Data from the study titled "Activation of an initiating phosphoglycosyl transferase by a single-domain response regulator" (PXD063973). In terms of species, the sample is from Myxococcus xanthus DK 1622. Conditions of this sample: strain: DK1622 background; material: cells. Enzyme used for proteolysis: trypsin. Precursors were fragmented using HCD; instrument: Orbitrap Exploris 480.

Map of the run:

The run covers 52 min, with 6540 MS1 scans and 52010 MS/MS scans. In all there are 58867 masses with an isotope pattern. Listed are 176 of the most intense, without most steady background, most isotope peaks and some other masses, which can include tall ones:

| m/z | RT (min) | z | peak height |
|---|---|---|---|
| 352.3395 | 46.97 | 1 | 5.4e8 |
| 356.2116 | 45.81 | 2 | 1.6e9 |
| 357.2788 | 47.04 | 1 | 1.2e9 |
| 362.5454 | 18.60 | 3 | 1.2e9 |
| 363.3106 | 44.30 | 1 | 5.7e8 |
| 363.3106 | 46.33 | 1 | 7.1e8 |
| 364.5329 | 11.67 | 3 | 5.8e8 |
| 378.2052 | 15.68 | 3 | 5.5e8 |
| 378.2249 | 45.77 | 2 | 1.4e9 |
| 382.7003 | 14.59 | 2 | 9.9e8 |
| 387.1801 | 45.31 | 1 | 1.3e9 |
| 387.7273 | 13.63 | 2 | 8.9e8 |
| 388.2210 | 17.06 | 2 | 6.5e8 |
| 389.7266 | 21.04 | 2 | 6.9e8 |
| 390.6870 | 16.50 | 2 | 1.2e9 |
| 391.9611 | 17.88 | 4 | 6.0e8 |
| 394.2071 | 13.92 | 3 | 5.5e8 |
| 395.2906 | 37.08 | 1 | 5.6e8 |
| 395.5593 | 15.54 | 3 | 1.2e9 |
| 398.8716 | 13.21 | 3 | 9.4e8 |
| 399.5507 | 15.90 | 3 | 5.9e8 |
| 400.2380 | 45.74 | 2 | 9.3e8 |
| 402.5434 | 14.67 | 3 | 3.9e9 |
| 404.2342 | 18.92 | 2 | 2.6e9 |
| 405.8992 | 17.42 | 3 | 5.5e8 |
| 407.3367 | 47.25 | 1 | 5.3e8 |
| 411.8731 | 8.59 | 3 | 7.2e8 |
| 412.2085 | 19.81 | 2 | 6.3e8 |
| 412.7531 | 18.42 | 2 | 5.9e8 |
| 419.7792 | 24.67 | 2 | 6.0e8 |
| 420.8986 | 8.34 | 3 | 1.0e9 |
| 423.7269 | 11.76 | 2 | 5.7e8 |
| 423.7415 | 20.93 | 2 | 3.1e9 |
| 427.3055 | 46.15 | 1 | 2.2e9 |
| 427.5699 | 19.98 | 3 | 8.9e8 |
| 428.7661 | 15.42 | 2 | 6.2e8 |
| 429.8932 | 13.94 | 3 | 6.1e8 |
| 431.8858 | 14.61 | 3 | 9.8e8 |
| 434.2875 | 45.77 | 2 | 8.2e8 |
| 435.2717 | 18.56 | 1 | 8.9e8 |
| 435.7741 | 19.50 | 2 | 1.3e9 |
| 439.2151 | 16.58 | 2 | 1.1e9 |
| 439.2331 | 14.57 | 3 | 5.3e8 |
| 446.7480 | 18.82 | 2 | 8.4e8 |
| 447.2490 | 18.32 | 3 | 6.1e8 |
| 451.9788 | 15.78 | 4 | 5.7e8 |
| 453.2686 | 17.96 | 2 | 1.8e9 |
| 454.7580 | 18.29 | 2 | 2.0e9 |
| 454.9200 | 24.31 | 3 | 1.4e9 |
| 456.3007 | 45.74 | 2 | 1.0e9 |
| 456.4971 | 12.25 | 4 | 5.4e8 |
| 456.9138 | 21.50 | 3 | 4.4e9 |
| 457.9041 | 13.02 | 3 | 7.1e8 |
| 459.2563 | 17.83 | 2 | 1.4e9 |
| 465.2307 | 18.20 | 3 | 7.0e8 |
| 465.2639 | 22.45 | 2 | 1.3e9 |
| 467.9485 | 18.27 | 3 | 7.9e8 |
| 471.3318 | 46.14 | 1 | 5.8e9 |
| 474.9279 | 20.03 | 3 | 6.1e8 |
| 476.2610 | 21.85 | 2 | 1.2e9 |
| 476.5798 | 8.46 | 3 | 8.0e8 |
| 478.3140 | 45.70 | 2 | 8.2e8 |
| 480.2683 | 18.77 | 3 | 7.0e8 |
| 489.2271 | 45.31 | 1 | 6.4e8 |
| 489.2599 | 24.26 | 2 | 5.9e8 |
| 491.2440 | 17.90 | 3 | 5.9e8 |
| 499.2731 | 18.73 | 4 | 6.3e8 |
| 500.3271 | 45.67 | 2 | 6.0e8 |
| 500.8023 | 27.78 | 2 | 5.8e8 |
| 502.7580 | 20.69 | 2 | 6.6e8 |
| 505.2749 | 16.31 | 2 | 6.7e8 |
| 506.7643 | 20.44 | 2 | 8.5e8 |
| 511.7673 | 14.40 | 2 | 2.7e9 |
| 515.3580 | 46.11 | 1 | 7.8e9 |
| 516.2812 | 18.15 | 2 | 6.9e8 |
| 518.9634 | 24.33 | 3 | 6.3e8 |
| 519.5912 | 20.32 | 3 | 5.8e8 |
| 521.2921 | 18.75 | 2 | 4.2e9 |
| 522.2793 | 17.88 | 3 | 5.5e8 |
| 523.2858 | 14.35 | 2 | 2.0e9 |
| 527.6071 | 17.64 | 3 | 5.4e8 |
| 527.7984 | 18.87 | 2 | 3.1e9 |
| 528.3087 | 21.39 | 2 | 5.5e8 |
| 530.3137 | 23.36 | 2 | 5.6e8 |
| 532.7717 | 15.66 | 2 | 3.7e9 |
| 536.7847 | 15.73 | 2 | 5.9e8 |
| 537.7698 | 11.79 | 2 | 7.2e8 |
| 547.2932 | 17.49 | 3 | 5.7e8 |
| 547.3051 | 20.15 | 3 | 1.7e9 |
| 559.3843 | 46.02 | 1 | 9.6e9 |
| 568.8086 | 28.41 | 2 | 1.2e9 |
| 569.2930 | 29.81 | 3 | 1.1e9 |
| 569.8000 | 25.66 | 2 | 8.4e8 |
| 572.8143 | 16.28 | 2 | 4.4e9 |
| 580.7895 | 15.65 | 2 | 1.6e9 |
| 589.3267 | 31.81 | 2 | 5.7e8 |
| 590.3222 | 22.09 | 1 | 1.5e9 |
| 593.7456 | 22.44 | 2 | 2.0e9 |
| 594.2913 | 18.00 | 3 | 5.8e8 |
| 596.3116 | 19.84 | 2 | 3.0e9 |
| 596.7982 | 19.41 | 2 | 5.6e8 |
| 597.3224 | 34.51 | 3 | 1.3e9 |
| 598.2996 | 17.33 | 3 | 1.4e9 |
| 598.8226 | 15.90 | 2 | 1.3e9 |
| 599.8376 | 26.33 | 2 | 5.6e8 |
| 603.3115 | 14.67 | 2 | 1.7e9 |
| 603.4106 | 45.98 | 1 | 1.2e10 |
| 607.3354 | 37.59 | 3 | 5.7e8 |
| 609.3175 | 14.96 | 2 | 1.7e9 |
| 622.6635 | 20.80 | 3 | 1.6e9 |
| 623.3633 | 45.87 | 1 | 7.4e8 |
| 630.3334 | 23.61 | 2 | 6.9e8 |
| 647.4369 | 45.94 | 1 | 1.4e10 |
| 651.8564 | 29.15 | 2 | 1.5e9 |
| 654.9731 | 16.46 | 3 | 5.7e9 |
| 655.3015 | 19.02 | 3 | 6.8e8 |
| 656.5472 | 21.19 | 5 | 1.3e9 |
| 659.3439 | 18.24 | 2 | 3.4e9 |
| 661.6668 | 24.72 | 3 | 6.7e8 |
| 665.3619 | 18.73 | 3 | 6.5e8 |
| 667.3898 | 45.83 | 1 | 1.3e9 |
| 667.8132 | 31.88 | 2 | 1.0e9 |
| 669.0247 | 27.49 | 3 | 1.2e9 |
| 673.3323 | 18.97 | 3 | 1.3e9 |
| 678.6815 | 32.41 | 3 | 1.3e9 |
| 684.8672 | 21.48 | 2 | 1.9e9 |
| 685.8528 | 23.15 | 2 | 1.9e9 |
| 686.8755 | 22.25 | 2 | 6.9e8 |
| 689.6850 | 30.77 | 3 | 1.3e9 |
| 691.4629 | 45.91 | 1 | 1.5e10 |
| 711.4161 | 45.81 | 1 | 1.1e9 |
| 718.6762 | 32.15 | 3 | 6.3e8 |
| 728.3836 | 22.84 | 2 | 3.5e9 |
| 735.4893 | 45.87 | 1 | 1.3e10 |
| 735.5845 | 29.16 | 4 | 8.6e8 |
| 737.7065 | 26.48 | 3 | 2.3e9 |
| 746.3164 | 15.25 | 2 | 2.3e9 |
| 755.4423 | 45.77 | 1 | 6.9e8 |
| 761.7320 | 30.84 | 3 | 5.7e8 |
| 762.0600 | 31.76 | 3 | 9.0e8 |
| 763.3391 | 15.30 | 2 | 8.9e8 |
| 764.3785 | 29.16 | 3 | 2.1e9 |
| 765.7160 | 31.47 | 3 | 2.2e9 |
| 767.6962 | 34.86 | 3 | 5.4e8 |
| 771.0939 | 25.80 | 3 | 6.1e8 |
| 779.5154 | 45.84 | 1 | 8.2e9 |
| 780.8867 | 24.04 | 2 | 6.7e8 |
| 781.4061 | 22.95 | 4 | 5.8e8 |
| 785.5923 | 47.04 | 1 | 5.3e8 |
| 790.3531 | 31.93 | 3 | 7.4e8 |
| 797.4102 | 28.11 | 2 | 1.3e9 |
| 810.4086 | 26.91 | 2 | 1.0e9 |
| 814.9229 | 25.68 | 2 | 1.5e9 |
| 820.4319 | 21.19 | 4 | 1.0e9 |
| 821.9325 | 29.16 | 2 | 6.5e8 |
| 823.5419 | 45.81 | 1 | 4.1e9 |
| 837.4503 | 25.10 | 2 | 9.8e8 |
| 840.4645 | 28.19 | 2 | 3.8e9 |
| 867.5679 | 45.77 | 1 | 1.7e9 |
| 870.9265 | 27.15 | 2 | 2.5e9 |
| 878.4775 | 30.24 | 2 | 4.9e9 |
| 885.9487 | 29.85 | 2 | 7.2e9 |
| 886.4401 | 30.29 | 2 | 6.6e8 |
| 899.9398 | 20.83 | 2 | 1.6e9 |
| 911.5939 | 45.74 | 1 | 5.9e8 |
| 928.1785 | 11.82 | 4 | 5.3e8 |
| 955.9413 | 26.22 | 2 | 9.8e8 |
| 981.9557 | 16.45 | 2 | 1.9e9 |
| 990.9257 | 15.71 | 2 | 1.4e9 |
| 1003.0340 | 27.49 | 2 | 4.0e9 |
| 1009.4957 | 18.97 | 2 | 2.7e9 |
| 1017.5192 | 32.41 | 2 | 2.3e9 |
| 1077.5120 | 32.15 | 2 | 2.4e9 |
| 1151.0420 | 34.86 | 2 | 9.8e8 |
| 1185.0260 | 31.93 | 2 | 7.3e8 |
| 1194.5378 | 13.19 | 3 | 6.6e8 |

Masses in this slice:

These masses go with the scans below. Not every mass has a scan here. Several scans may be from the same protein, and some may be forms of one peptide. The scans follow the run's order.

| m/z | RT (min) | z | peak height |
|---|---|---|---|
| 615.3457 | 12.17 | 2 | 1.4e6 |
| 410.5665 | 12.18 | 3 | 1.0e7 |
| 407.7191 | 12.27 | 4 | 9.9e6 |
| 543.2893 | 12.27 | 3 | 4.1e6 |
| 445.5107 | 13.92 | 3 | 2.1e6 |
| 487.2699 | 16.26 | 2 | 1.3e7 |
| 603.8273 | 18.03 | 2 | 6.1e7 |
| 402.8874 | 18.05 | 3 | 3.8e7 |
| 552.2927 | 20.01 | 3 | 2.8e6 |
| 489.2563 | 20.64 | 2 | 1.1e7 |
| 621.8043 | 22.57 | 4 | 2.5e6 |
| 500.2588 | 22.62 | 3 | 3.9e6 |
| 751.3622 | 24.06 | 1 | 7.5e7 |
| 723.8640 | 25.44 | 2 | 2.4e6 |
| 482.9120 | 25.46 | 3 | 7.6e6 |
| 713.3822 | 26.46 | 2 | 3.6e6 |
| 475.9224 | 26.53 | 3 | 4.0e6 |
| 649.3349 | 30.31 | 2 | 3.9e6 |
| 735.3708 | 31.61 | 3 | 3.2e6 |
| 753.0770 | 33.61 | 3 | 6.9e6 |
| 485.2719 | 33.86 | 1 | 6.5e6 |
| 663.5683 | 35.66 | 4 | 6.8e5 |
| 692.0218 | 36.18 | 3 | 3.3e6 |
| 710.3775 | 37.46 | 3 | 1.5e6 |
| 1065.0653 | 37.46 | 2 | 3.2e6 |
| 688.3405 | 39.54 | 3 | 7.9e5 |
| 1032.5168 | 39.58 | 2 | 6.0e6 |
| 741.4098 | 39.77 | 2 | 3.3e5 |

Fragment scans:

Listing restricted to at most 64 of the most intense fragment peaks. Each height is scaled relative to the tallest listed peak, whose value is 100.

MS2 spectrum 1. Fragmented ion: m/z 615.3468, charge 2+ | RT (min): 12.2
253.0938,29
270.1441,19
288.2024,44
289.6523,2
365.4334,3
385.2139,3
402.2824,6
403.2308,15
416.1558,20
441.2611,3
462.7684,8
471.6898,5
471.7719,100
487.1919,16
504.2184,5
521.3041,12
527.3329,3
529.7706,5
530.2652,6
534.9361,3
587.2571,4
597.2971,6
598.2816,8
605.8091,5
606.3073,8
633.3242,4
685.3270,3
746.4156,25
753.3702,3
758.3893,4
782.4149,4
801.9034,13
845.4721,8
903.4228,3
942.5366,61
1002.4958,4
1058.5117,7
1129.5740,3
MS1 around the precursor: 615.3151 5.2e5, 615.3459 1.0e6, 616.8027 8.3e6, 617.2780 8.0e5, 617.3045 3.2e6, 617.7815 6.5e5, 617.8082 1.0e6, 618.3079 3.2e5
Sequences that fit:
1. STVPVGTADKVR 90%
What each peak is: b3-H2O at 270.1441, y3 at 402.2824, y9-H2O(2+) at 462.7684, y9(2+) at 471.7719, y10(2+) at 521.3041, y7 at 746.4156, y9 at 942.5366

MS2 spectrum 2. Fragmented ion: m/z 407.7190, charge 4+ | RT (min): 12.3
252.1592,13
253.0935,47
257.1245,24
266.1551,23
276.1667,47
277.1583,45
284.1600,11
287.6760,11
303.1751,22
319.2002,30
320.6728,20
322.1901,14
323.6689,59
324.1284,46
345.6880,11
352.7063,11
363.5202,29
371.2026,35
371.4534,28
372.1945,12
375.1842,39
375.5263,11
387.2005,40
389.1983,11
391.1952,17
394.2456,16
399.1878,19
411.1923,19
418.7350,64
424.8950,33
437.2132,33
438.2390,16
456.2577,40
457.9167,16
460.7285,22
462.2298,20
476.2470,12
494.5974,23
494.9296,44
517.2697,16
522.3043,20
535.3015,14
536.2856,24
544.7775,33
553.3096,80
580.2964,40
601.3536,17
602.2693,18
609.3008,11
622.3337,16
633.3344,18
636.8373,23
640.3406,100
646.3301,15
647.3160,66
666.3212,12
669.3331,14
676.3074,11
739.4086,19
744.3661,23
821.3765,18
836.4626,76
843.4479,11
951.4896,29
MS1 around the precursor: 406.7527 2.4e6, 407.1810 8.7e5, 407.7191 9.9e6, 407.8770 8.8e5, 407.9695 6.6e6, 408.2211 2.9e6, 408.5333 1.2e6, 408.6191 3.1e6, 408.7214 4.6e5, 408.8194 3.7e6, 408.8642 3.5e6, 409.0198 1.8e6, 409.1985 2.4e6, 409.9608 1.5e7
Sequences that fit:
1. GAQVIAHDPVSPHTAK 99%
What each peak is: int(HD) at 253.0935, b3 at 257.1245, y5(2+) at 277.1583, int(PVS) at 284.1600, y3 at 319.2002, y6(2+) at 320.6728, int(IAH) at 322.1901, int(AHD) at 324.1284, y10(3+) at 363.5202, y11(3+) at 387.2005, int(DPVS) at 399.1878, y8(2+) at 418.7350, y12(3+) at 424.8950, int(IAHD) at 437.2132, y4 at 456.2577, y13(3+) at 457.9167, y9(2+) at 476.2470, b6-H2O at 522.3043, y5-H2O at 535.3015, y5-NH3 at 536.2856, y10(2+) at 544.7775, y5 at 553.3096, y11(2+) at 580.2964, y6-H2O at 622.3337, y12(2+) at 636.8373, y6 at 640.3406, b13-H2O(2+) at 646.3301, y7 at 739.4086, y8 at 836.4626, y9 at 951.4896
Further peaks fit a co-eluting peptide: M[Oxidation]GFADTR, charge 2, m/z 407.18; its peaks: y2 at 276.1667, y3 at 391.1952, y4 at 462.2298, y5 at 609.3008, y6 at 666.3212

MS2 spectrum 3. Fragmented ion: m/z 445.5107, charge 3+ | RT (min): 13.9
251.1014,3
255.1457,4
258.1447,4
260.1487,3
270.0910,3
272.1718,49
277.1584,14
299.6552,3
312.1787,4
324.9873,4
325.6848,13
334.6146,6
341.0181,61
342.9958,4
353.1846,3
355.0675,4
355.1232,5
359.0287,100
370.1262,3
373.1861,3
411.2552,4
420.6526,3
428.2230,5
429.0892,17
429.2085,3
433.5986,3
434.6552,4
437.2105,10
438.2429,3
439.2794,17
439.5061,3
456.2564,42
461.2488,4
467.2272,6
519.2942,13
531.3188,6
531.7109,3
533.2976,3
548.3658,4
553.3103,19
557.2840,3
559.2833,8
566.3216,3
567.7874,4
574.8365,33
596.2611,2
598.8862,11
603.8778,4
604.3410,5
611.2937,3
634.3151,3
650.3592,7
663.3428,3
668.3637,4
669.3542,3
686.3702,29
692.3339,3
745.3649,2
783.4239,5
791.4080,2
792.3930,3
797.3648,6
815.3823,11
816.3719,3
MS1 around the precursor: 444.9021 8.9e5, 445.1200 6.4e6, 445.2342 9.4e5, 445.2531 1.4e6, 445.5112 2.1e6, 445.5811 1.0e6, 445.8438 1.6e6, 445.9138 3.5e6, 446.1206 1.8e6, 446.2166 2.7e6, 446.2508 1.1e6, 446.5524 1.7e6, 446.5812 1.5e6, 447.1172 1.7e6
Sequences that fit: unassigned

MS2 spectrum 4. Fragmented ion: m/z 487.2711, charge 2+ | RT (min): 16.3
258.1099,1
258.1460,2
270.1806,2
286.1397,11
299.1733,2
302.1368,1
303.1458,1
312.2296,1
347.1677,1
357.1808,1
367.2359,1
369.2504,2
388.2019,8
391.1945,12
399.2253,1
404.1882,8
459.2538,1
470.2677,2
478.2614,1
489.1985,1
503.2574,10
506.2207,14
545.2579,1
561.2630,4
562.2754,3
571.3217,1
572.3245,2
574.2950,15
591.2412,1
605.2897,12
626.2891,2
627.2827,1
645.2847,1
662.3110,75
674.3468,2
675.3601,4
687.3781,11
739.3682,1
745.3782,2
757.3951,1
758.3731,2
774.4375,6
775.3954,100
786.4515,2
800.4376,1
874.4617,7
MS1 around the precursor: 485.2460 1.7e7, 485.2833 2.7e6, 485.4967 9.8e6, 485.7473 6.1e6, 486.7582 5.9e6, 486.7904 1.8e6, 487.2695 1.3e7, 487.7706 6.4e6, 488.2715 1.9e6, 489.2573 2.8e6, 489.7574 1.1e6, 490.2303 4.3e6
Sequences that fit:
1. VVIGVDSER 99%
What each peak is: int(VIG) at 270.1806, int(VDS) at 302.1368, y5(2+) at 303.1458, b3 at 312.2296, b4 at 369.2504, y7(2+) at 388.2019, y3 at 391.1945, prec-H2O(2+) at 478.2614, y4-NH3 at 489.1985, y4 at 506.2207, y5 at 605.2897, y6-NH3 at 645.2847, y6 at 662.3110, y7-NH3 at 758.3731, y7 at 775.3954, y8 at 874.4617

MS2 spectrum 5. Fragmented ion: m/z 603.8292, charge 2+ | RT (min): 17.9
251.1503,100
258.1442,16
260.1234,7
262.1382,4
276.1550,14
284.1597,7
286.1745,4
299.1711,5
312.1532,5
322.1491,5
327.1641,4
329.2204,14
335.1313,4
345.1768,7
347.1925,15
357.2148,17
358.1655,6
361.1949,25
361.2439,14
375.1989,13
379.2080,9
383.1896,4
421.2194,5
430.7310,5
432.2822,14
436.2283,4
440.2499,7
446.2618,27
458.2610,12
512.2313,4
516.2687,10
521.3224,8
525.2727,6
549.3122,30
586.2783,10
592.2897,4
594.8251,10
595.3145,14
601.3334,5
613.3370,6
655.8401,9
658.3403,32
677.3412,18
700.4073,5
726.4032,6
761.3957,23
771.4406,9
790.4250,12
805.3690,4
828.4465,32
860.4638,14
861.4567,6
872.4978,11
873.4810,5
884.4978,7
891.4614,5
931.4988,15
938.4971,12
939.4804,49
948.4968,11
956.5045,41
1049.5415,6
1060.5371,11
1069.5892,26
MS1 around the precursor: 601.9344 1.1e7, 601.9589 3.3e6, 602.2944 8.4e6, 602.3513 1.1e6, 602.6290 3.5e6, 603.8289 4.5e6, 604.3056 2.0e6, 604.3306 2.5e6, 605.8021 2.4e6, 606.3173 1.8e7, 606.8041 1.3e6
Sequences that fit:
1. HLQGLPDVAEK 99%
What each peak is: b2 at 251.1503, y2-H2O at 258.1442, y2 at 276.1550, int(LQG) at 299.1711, int(PDV) at 312.1532, y3 at 347.1925, b3-H2O at 361.1949, b3 at 379.2080, int(GLPD) at 383.1896, b8(2+) at 430.7310, b4 at 436.2283, y4 at 446.2618, int(PDVAE) at 512.2313, a5 at 521.3224, b5 at 549.3122, prec-H2O(2+) at 594.8251, prec-NH3(2+) at 595.3145, y6 at 658.3403, b7 at 761.3957, y8 at 828.4465, b8 at 860.4638, b9 at 931.4988, y9-H2O at 938.4971, y9-NH3 at 939.4804, y9 at 956.5045, b10 at 1060.5371, y10 at 1069.5892

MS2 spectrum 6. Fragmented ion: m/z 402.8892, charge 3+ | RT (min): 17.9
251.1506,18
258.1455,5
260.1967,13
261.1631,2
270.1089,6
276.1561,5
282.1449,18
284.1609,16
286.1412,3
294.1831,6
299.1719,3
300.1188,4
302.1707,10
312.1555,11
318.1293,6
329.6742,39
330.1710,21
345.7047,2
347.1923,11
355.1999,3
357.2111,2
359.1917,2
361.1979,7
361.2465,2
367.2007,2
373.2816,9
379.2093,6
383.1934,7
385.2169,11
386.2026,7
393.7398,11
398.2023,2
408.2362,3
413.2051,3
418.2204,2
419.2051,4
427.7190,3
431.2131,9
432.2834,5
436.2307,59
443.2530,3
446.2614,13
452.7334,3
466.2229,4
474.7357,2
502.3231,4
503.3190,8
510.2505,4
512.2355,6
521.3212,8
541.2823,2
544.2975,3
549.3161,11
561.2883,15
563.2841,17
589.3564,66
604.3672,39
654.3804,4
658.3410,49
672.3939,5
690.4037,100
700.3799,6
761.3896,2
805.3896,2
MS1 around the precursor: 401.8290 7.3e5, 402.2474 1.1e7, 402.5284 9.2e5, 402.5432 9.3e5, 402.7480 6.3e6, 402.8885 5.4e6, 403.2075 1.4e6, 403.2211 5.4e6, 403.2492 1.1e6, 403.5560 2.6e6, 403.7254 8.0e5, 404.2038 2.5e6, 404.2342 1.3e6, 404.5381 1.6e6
Same neutral mass as scan 5, at another charge and at about the same time. Recurring here: that scan's b3, b4, b5, b7, y2, y3, y4 and y6.
Sequences that fit:
1. HLQGLPDVAEK 99%
What each peak is: b2 at 251.1506, y2-H2O at 258.1455, y2 at 276.1561, int(DVA) at 286.1412, int(LQG) at 299.1719, int(PDV) at 312.1555, y6(2+) at 329.6742, y3 at 347.1923, b3-H2O at 361.1979, b3 at 379.2093, int(GLPD) at 383.1934, a4 at 408.2362, b4-H2O at 418.2204, b4-NH3 at 419.2051, b4 at 436.2307, y4 at 446.2614, int(PDVAE) at 512.2355, a5 at 521.3212, b5 at 549.3161, y5 at 561.2883, y6 at 658.3410, b7 at 761.3896

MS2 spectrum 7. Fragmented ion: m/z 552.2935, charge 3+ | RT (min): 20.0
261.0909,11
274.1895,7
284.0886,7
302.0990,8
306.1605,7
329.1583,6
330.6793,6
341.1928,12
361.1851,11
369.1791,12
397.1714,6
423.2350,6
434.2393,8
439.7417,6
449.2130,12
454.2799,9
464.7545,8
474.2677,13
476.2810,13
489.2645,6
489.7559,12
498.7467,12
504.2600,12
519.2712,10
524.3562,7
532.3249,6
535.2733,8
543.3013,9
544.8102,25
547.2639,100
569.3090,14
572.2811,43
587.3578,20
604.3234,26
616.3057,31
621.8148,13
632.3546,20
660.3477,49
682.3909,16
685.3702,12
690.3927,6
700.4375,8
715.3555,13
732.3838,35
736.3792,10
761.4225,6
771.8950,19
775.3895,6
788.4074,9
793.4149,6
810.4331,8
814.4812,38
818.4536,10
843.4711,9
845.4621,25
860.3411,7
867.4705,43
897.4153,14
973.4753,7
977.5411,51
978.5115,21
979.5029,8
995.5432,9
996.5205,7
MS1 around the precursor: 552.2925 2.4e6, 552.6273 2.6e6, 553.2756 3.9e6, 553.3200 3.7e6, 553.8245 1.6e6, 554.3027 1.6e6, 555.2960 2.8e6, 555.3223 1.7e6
Sequences that fit:
1. RGDFAIQGQLDLHGK 99%
What each peak is: b3 at 329.1583, b6(2+) at 330.6793, y3 at 341.1928, y8(2+) at 434.2393, y4 at 454.2799, y9-H2O(2+) at 489.2645, y9-NH3(2+) at 489.7559, a5 at 519.2712, b10-NH3(2+) at 535.2733, b5 at 547.2639, y5 at 569.3090, a6 at 632.3546, b6 at 660.3477, y6 at 682.3909, b7 at 788.4074, y7-NH3 at 793.4149, y8 at 867.4705, y9-NH3 at 978.5115, y9 at 995.5432

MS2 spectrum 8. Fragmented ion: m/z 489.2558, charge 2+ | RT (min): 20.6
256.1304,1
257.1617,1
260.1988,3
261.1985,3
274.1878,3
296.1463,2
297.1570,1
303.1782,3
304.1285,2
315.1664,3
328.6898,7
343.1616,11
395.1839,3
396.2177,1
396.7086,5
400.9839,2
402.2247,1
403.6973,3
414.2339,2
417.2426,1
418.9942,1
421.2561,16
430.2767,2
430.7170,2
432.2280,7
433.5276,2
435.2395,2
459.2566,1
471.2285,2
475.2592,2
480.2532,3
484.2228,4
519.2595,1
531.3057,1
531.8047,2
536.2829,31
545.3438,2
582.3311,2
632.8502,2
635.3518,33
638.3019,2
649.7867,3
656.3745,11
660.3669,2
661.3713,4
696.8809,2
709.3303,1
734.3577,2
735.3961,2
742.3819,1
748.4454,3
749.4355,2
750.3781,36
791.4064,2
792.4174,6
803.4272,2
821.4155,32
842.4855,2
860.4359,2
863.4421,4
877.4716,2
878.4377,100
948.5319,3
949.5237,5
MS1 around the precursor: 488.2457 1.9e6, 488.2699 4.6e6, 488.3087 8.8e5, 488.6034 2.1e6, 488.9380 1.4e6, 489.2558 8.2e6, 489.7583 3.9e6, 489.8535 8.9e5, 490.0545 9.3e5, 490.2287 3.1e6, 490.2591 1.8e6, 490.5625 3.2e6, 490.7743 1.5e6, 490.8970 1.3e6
Sequences that fit:
1. VGADVDFVR 99%
What each peak is: y2-NH3 at 257.1617, y2 at 274.1878, a4 at 315.1664, b4 at 343.1616, y3 at 421.2561, y8-H2O(2+) at 430.7170, prec-H2O(2+) at 480.2532, y4-NH3 at 519.2595, y4 at 536.2829, y5 at 635.3518, y6 at 750.3781, y7 at 821.4155, y8 at 878.4377

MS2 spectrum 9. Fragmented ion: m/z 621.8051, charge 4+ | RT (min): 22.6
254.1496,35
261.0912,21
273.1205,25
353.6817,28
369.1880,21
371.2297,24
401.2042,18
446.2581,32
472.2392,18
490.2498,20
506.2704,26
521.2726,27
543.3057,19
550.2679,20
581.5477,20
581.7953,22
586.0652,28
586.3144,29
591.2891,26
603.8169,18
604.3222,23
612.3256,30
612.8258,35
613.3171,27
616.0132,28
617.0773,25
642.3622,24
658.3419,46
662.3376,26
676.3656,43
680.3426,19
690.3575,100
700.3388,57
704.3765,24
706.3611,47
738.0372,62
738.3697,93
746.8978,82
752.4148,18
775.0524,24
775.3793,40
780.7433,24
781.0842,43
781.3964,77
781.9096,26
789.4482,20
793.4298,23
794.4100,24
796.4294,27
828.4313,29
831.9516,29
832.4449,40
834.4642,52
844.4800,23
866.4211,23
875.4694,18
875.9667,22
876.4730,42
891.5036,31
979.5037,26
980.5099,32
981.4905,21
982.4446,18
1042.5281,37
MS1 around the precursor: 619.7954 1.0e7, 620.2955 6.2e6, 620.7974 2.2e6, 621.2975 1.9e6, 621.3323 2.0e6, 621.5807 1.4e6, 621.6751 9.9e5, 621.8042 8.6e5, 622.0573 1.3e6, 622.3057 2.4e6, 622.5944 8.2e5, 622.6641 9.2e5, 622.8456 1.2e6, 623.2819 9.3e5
Compared with scan 5, the neutral mass is about 1277.55 Da heavier. Recurring here: that scan's y4, y6 and y8.
Sequences that fit:
1. SGQLDEAEYERHLQGLPDVAEK 90%
What each peak is: b3 at 273.1205, y4 at 446.2581, y11(2+) at 603.8169, y11(2+) iso1 at 604.3222, y6 at 658.3419, y18(3+) at 700.3388, y19(3+) at 738.0372, y19(3+) iso1 at 738.3697, y8 at 828.4313

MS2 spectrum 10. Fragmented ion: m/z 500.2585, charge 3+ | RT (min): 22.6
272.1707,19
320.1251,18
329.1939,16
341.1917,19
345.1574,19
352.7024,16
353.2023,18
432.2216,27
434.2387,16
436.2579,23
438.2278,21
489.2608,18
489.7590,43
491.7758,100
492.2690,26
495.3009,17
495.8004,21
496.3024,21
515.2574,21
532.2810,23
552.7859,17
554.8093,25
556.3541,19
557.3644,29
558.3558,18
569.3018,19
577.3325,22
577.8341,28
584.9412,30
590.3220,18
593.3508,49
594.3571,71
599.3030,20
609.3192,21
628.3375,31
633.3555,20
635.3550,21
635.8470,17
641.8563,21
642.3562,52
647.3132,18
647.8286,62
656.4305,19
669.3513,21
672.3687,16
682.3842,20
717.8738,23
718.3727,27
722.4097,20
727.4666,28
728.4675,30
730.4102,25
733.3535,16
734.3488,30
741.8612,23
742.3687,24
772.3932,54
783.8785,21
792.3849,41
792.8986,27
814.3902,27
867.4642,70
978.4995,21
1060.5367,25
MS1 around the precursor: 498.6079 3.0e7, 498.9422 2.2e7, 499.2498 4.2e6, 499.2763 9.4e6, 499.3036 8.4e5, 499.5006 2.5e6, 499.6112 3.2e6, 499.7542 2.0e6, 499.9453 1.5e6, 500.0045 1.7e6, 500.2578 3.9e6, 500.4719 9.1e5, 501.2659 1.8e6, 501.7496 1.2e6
Relative to scan 7, this peptide measures about 156.11 Da lighter. The peaks in common include scan 7's y3, y5, y6, y8 and y8(2+).
Sequences that fit:
1. GDFAIQGQLDLHGK 90%
What each peak is: b3 at 320.1251, y3 at 341.1917, y8(2+) at 434.2387, y9-H2O(2+) at 489.2608, y9-NH3(2+) at 489.7590, y10(2+) at 554.8093, y5 at 569.3018, y11(2+) at 590.3220, y6 at 682.3842, y8 at 867.4642, y9-NH3 at 978.4995

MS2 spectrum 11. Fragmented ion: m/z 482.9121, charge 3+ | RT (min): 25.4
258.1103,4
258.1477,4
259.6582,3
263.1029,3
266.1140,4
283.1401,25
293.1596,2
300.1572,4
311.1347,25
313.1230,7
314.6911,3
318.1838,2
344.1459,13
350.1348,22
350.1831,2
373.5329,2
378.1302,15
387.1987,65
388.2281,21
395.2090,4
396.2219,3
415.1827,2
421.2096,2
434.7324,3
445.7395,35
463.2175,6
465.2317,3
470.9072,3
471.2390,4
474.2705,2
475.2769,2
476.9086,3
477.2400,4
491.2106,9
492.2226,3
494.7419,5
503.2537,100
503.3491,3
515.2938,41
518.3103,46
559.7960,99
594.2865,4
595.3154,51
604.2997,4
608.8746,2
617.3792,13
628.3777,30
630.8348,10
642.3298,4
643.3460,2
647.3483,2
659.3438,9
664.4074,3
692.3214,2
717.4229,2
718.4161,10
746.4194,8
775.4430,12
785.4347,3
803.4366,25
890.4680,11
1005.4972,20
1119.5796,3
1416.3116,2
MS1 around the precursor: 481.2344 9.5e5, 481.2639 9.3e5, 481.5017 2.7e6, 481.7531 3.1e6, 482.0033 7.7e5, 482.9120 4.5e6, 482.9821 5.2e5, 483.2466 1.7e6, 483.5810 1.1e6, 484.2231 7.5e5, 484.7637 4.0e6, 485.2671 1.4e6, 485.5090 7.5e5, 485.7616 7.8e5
Sequences that fit:
1. EGAALDDFLKPDR 99%
What each peak is: b3 at 258.1103, y4(2+) at 258.1477, int(DF) at 263.1029, int(ALD) at 300.1572, b4-H2O at 311.1347, y5(2+) at 314.6911, int(LDD) at 344.1459, int(DDF) at 378.1302, y3 at 387.1987, y6(2+) at 388.2281, int(ALDD) at 415.1827, y7(2+) at 445.7395, prec-H2O(3+) at 476.9086, prec-NH3(3+) at 477.2400, int(LDDF) at 491.2106, y8-NH3(2+) at 494.7419, y8(2+) at 503.2537, y4 at 515.2938, y9(2+) at 559.7960, y10(2+) at 595.3154, y5 at 628.3777, y11(2+) at 630.8348, y12(2+) at 659.3438, y6 at 775.4430, y7 at 890.4680, y8 at 1005.4972

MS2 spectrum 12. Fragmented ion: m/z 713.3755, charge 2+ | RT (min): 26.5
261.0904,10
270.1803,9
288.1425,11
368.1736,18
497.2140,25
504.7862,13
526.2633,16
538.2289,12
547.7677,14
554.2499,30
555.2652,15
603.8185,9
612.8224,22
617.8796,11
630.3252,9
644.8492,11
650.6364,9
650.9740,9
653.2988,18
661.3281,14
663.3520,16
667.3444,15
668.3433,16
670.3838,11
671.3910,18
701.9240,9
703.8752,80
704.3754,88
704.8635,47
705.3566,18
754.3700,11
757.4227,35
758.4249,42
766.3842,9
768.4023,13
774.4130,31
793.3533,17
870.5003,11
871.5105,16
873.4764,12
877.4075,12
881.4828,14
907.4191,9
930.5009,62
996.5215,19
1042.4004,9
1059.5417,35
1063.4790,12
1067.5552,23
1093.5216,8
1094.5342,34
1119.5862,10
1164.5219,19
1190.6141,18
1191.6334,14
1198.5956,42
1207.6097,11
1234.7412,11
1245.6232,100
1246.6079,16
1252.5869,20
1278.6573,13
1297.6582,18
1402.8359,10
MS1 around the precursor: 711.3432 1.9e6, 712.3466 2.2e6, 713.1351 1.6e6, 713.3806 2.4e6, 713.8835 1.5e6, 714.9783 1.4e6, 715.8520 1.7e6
Sequences that fit:
1. KVMADLYSPFVR 90%
What each peak is: prec-H2O(2+) at 704.3754, prec-NH3(2+) at 704.8635, y6 at 768.4023, y7 at 881.4828, y8 at 996.5215, y9 at 1067.5552, y10 at 1198.5956, y11 at 1297.6582

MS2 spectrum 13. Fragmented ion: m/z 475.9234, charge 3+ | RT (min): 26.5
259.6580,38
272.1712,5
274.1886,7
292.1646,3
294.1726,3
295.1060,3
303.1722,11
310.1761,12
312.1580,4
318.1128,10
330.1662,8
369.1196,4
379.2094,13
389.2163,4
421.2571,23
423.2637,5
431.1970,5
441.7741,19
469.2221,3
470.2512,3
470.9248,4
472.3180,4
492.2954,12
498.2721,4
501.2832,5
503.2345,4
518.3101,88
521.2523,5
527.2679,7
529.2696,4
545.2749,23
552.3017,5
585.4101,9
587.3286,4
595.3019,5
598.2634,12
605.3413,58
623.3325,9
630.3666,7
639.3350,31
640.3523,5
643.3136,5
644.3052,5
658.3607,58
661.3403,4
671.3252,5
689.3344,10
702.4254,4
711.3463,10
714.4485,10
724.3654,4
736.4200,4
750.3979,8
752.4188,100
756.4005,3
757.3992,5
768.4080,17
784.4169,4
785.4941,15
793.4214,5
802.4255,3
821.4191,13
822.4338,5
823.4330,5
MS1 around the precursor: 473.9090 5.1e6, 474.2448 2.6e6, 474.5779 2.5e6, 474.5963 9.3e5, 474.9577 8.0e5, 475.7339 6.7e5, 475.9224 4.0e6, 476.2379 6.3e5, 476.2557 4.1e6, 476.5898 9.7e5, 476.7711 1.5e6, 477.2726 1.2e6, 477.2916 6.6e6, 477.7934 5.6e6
Sequences that fit:
1. KVMADLYSPFVR 99%
What each peak is: y4(2+) at 259.6580, y2 at 274.1886, y5-H2O(2+) at 294.1726, y5(2+) at 303.1722, int(MAD) at 318.1128, y3 at 421.2571, int(MADL) at 431.1970, prec-NH3(3+) at 470.2512, y4-NH3 at 501.2832, y4 at 518.3101, b5-H2O at 527.2679, b5 at 545.2749, y5-H2O at 587.3286, y5 at 605.3413, a6 at 630.3666, b6-H2O at 640.3523, b6 at 658.3607, y6-H2O at 750.3979, y6 at 768.4080, b7 at 821.4191

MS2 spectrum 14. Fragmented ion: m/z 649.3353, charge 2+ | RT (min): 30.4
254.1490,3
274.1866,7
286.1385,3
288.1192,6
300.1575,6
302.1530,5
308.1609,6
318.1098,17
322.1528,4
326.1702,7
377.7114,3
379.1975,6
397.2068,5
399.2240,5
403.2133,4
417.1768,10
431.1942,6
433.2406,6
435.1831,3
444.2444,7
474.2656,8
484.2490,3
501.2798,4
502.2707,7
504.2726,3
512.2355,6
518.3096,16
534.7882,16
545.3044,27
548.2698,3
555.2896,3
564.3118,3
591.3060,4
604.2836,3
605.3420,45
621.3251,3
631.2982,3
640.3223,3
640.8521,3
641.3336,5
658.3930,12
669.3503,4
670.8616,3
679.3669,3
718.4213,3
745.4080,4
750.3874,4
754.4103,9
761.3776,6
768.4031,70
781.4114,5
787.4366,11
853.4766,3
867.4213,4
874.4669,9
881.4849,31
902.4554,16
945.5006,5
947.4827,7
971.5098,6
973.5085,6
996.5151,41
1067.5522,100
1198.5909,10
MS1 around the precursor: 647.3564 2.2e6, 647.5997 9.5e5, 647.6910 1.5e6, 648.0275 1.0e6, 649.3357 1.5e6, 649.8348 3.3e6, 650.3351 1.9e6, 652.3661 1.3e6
Compared with scan 12, the neutral mass is about 128.08 Da lighter. Recurring here: that scan's y6, y7, y8, y9 and y10.
Sequences that fit:
1. VMADLYSPFVR 99%
What each peak is: y2 at 274.1866, int(ADL) at 300.1575, b3 at 302.1530, int(MAD) at 318.1098, b4 at 417.1768, int(MADL) at 431.1942, y4-NH3 at 501.2798, y4 at 518.3096, y5 at 605.3420, prec-H2O(2+) at 640.3223, y6-H2O at 750.3874, y6 at 768.4031, y7 at 881.4849, y8 at 996.5151, y9 at 1067.5522, y10 at 1198.5909

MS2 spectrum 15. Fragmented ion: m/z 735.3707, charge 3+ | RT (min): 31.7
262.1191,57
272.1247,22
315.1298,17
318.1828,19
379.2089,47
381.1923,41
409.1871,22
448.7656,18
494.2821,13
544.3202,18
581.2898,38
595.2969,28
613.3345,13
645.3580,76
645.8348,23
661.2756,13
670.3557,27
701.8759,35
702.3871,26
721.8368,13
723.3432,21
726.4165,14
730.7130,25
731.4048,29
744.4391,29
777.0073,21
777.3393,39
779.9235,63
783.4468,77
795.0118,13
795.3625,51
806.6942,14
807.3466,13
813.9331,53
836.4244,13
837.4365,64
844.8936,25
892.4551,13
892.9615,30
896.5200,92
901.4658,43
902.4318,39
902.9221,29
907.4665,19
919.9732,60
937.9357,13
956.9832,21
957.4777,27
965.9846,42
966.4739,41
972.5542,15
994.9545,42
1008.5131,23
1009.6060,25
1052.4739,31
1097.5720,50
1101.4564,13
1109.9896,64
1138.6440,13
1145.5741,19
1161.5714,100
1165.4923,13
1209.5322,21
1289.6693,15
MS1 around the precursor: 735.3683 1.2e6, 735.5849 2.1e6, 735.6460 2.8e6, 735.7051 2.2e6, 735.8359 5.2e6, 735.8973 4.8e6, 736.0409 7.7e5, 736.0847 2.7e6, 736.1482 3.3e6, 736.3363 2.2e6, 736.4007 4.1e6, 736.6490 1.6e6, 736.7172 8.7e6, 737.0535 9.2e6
Sequences that fit:
1. ASGAESGTPQFAQDLVTAAVQR 60%
2. something unlisted 40%
What each peak is: y5 at 544.3202, y6 at 645.3580, b8 at 661.2756, y7-H2O at 726.4165, y7 at 744.4391, y15-H2O(2+) at 813.9331, y9 at 972.5542
Further peaks fit a co-eluting peptide: GFGFIAQDDGGADVFC[Carbamidomethyl]HHTAIQTDGFR, charge 4, m/z 735.58; its peaks: b3 at 262.1191, y3 at 379.2089, b4 at 409.1871, y6 at 723.3432, y7 at 836.4244, y8 at 907.4665, y9 at 1008.5131, y10 at 1145.5741

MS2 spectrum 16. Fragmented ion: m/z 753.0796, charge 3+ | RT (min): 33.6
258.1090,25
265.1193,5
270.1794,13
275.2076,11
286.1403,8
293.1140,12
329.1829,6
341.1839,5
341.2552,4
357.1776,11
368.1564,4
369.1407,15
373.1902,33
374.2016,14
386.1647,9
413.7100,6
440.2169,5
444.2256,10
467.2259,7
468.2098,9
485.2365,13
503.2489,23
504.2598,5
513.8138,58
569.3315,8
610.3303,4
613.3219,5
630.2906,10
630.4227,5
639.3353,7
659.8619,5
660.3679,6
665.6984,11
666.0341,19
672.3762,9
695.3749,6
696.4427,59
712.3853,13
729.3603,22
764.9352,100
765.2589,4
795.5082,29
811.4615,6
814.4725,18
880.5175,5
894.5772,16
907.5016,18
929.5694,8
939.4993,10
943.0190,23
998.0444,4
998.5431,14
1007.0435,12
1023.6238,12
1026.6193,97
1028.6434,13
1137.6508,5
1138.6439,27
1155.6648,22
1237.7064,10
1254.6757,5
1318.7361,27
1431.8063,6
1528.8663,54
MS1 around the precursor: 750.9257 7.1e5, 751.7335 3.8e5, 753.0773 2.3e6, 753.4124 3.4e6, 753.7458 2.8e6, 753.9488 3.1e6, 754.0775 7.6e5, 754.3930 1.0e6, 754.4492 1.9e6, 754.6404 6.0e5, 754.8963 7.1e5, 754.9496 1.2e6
Sequences that fit:
1. MLQAGEVPIYEPGLEELIKK 99%
What each peak is: int(AGE) at 258.1090, int(YE-CO) at 265.1193, y2 at 275.2076, int(GEV) at 286.1403, int(YE) at 293.1140, int(AGEV) at 357.1776, b3 at 373.1902, int(QAGE) at 386.1647, b4 at 444.2256, int(PIYE) at 503.2489, y9(2+) at 513.8138, y10-H2O(2+) at 569.3315, b6 at 630.2906, y5 at 630.4227, int(PGLEEL) at 639.3353, y11(2+) at 659.8619, y11(2+) iso1 at 660.3679, b7 at 729.3603, y13(2+) at 764.9352, y14(2+) at 814.4725, y16(2+) at 907.5016, y8 at 929.5694, b9 at 939.4993, y17(2+) at 943.0190, y18-H2O(2+) at 998.0444, y18-NH3(2+) at 998.5431, y18(2+) at 1007.0435, y9 at 1026.6193, y10-H2O at 1137.6508, y10-NH3 at 1138.6439, y10 at 1155.6648, y11 at 1318.7361, y12 at 1431.8063, y13 at 1528.8663
Further peaks fit a co-eluting peptide: LGVVDEVVPTPILR, charge 2, m/z 753.95; its peaks: b3 at 270.1794, b6 at 613.3219, y6 at 696.4427, b7 at 712.3853, y7 at 795.5082, b8 at 811.4615, y8 at 894.5772, y9 at 1023.6238

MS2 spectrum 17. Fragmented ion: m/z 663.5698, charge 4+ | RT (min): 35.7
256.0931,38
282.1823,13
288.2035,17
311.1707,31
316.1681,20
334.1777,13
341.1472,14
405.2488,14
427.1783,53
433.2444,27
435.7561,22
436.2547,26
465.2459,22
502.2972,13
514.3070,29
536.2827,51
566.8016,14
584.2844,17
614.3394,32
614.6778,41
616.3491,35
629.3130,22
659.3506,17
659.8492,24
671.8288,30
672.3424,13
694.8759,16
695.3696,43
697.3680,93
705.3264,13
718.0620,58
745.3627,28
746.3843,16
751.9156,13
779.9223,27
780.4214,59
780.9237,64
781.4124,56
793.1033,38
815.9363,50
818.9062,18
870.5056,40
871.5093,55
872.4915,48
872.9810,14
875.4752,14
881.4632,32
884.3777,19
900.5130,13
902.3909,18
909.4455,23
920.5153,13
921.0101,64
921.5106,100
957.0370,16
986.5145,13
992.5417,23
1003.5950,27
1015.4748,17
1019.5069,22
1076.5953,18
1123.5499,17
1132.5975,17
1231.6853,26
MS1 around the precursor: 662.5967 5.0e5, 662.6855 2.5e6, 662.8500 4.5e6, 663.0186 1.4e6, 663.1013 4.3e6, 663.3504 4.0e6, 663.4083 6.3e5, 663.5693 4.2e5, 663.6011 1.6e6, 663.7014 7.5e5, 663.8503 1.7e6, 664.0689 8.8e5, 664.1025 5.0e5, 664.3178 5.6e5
Sequences that fit:
1. VREEDDASLFFSAMDGVQQLTHR 60%
2. something unlisted 40%
What each peak is: y10-NH3(2+) at 584.2844, y12(2+) at 671.8288, y13(2+) at 745.3627, y14(2+) at 818.9062, b8-H2O at 884.3777, b8 at 902.3909, y8-H2O at 920.5153, y8-NH3 at 921.5106, b9 at 1015.4748

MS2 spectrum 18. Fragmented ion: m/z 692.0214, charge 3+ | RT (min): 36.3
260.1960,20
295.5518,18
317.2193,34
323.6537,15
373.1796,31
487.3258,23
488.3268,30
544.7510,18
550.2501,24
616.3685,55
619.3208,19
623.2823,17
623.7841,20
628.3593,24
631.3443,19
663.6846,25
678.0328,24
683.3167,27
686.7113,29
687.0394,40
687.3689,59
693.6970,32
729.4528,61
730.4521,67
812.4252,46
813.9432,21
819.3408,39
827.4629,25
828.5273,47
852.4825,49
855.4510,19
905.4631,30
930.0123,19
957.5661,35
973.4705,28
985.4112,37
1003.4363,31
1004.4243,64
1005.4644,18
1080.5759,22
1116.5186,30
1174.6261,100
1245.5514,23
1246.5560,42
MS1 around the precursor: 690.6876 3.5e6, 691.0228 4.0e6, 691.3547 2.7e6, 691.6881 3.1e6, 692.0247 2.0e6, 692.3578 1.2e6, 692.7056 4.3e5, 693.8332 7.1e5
Sequences that fit:
1. TDDMREAPSIEVIEGLIGK selected as M+1 90%
What each peak is: y3 at 317.2193, y5 at 487.3258, b10-NH3(2+) at 550.2501, y6 at 616.3685, b11(2+) at 623.2823, b11(2+) iso1 at 623.7841, y7 at 729.4528, y7 iso1 at 730.4521, b7 at 819.3408, y8 at 828.5273, y9 at 957.5661, b9-H2O at 985.4112, b9 at 1003.4363, b10 at 1116.5186, b11 at 1245.5514, b11 iso1 at 1246.5560

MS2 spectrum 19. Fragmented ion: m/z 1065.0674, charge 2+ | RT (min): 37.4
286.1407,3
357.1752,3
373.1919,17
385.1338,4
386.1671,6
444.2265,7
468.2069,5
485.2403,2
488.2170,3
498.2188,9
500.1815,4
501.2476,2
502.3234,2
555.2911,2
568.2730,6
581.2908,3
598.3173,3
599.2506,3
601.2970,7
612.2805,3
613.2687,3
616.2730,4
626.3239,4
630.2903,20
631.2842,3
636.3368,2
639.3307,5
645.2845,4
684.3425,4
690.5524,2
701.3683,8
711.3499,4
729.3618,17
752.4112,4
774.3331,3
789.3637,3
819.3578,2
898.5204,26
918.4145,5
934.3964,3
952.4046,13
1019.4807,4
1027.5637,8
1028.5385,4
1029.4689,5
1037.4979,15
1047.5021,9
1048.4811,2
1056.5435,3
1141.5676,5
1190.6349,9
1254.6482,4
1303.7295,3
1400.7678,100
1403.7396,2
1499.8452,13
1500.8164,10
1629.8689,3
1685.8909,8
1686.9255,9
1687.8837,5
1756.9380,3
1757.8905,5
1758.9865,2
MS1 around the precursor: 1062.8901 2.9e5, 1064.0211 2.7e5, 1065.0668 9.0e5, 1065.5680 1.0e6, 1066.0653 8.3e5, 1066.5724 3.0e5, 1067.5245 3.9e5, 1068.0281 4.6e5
Relative to scan 16, the neutral mass is about 128.10 Da lighter. The peaks in common include that scan's b3, b4, b6 and b7. Moved by the same mass: that scan's y5 to 502.3234 (y4 here), y9 to 898.5204 (y8 here), y10 to 1027.5637 (y9 here), y11 to 1190.6349 (y10 here), y12 to 1303.7295 (y11 here).
Sequences that fit:
1. MLQAGEVPIYEPGLEELIK 99%
What each peak is: int(GEV) at 286.1407, int(AGEV) at 357.1752, b3 at 373.1919, int(QAGE) at 386.1671, b4 at 444.2265, b5 at 501.2476, y4 at 502.3234, b6-H2O at 612.2805, b6-NH3 at 613.2687, b6 at 630.2903, int(PGLEEL) at 639.3307, a7 at 701.3683, b7-H2O at 711.3499, b7 at 729.3618, y8 at 898.5204, y9 at 1027.5637, prec-NH3(2+) at 1056.5435, y10 at 1190.6349, y11 at 1303.7295, y12 at 1400.7678, y13 at 1499.8452, y15 at 1685.8909, y16 at 1756.9380

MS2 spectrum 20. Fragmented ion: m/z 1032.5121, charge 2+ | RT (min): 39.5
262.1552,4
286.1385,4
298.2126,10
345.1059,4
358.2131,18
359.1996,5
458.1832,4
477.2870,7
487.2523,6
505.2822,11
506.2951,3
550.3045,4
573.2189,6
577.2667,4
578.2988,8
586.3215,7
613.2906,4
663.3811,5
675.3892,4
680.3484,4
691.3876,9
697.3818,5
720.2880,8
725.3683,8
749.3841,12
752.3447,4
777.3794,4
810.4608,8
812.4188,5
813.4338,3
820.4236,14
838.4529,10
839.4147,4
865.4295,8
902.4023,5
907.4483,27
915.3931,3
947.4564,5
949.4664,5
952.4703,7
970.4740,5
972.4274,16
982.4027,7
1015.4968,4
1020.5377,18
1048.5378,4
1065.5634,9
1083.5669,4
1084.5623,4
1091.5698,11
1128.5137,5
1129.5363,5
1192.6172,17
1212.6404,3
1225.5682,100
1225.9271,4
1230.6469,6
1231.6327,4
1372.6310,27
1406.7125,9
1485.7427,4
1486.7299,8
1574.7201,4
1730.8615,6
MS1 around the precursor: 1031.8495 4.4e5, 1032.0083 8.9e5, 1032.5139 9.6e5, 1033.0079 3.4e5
Sequences that fit:
1. IGYPFLFPGVGYGGSC[Carbamidomethyl]FPK selected as M+1 90%
What each peak is: int(PFL) at 358.2131, int(PFLF) at 505.2822, a5 at 550.3045, b5 at 578.2988, y12(2+) at 613.2906, b6 at 691.3876, y7 at 752.3447, a7 at 810.4608, b7 at 838.4529, y16(2+) at 865.4295, y8 at 915.3931, y9 at 972.4274, y11 at 1128.5137, y12 at 1225.5682, y13 at 1372.6310, y14 at 1485.7427

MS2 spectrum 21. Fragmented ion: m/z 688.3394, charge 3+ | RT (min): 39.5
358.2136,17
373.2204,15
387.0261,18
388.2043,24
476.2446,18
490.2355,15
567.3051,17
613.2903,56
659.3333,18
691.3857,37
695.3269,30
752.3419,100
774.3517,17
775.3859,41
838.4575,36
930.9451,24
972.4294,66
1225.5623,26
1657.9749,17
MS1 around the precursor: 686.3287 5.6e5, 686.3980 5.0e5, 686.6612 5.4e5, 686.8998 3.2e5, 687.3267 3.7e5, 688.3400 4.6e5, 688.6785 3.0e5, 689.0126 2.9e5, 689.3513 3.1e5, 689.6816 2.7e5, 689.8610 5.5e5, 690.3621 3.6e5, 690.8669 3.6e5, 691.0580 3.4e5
Sequences that fit:
1. IGYPFLFPGVGYGGSC[Carbamidomethyl]FPK 90%
What each peak is: int(PFL) at 358.2136, y12(2+) at 613.2903, b6 at 691.3857, y6 at 695.3269, y7 at 752.3419, b7 at 838.4575, y9 at 972.4294, y12 at 1225.5623

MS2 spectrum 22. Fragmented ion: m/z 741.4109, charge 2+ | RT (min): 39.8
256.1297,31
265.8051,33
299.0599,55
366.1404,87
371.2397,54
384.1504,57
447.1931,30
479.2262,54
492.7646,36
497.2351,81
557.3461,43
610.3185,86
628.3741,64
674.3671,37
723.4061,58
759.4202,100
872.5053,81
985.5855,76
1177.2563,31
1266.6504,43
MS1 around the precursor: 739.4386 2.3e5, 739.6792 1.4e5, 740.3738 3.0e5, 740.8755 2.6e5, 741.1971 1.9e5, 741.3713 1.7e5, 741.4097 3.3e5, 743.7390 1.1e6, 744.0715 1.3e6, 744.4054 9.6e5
Sequences that fit:
1. [Gln->pyro-Glu]-QGNTLLLMASVPVR 99%
What each peak is: b4-H2O at 366.1404, y3 at 371.2397, b4 at 384.1504, b5-H2O at 479.2262, b5 at 497.2351, y5 at 557.3461, b6 at 610.3185, y6 at 628.3741, b7 at 723.4061, y7 at 759.4202, y8 at 872.5053, y9 at 985.5855

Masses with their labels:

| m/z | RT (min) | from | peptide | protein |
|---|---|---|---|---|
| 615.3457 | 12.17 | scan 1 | STVPVGTADKVR | UDP-glucose 6-dehydrogenase (Q1DDG4) |
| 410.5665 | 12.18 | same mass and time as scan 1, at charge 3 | STVPVGTADKVR | UDP-glucose 6-dehydrogenase (Q1DDG4) |
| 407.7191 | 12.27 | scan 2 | GAQVIAHDPVSPHTAK | UDP-glucose 6-dehydrogenase (Q1DDG4) |
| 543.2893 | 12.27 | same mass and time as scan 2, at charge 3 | GAQVIAHDPVSPHTAK | UDP-glucose 6-dehydrogenase (Q1DDG4) |
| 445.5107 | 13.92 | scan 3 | no label | - |
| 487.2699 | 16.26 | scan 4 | VVIGVDSER | UDP-glucose 6-dehydrogenase (Q1DDG4) |
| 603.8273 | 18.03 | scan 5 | HLQGLPDVAEK | Uncharacterized protein (Q1D281) |
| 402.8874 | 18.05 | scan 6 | HLQGLPDVAEK | Uncharacterized protein (Q1D281) |
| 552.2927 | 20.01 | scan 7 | RGDFAIQGQLDLHGK | DNA mismatch repair protein MutS (A0AAE6KSD8) |
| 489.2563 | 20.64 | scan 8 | VGADVDFVR | UDP-glucose 6-dehydrogenase (Q1DDG4) |
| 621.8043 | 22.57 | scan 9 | SGQLDEAEYERHLQGLPDVAEK | Uncharacterized protein (Q1D281) |
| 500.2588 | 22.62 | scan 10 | GDFAIQGQLDLHGK | DNA mismatch repair protein MutS (A0AAE6KSD8) |
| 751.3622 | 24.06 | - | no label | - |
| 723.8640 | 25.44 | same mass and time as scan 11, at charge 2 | EGAALDDFLKPDR | UDP-glucose 6-dehydrogenase (Q1DDG4) |
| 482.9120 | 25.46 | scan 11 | EGAALDDFLKPDR | UDP-glucose 6-dehydrogenase (Q1DDG4) |
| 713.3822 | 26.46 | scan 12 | KVMADLYSPFVR | UDP-glucose 6-dehydrogenase (Q1DDG4) |
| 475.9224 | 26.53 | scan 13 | KVMADLYSPFVR | UDP-glucose 6-dehydrogenase (Q1DDG4) |
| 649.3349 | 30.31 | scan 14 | VMADLYSPFVR | UDP-glucose 6-dehydrogenase (Q1DDG4) |
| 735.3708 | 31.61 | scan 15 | ASGAESGTPQFAQDLVTAAVQR (uncertain) | Lipoprotein (Q1DC89), if the peptide is right |
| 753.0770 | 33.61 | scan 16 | MLQAGEVPIYEPGLEELIKK | UDP-glucose 6-dehydrogenase (Q1DDG4) |
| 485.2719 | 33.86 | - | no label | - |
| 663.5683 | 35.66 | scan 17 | VREEDDASLFFSAMDGVQQLTHR (uncertain) | DNA mismatch repair protein MutS (A0AAE6KSD8), if the peptide is right |
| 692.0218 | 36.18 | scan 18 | TDDMREAPSIEVIEGLIGK selected as M+1 | UDP-glucose 6-dehydrogenase (Q1DDG4) |
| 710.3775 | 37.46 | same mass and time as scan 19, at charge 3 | MLQAGEVPIYEPGLEELIK | UDP-glucose 6-dehydrogenase (Q1DDG4) |
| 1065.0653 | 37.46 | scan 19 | MLQAGEVPIYEPGLEELIK | UDP-glucose 6-dehydrogenase (Q1DDG4) |
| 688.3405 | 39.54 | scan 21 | IGYPFLFPGVGYGGSC[Carbamidomethyl]FPK | UDP-glucose 6-dehydrogenase (Q1DDG4) |
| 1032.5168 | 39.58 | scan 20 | IGYPFLFPGVGYGGSC[Carbamidomethyl]FPK selected as M+1 | UDP-glucose 6-dehydrogenase (Q1DDG4) |
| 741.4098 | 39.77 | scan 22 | [Gln->pyro-Glu]-QGNTLLLMASVPVR | Lipoprotein (Q1DC89) |

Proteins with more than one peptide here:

- Scans 1, 2, 4, 8, 11, 12, 13, 14, 16, 18, 19, 20 and 21: 11 peptides of UDP-glucose 6-dehydrogenase (MXAN_1048, Q1DDG4). These scans cover residues 38-57, 120-131, 153-174, 177-188, 229-237, 246-264 and 324-358 of its 432 residues.
- Scans 5, 6 and 9: 2 peptides of Uncharacterized protein (MXAN_5088, Q1D281). These scans cover residues 21-42 of its 125 residues.
- Scans 7 and 10: 2 peptides of DNA mismatch repair protein MutS (BHS09_14635, A0AAE6KSD8). These scans cover residues 143-157 of its 237 residues. Scan 17 may belong here too.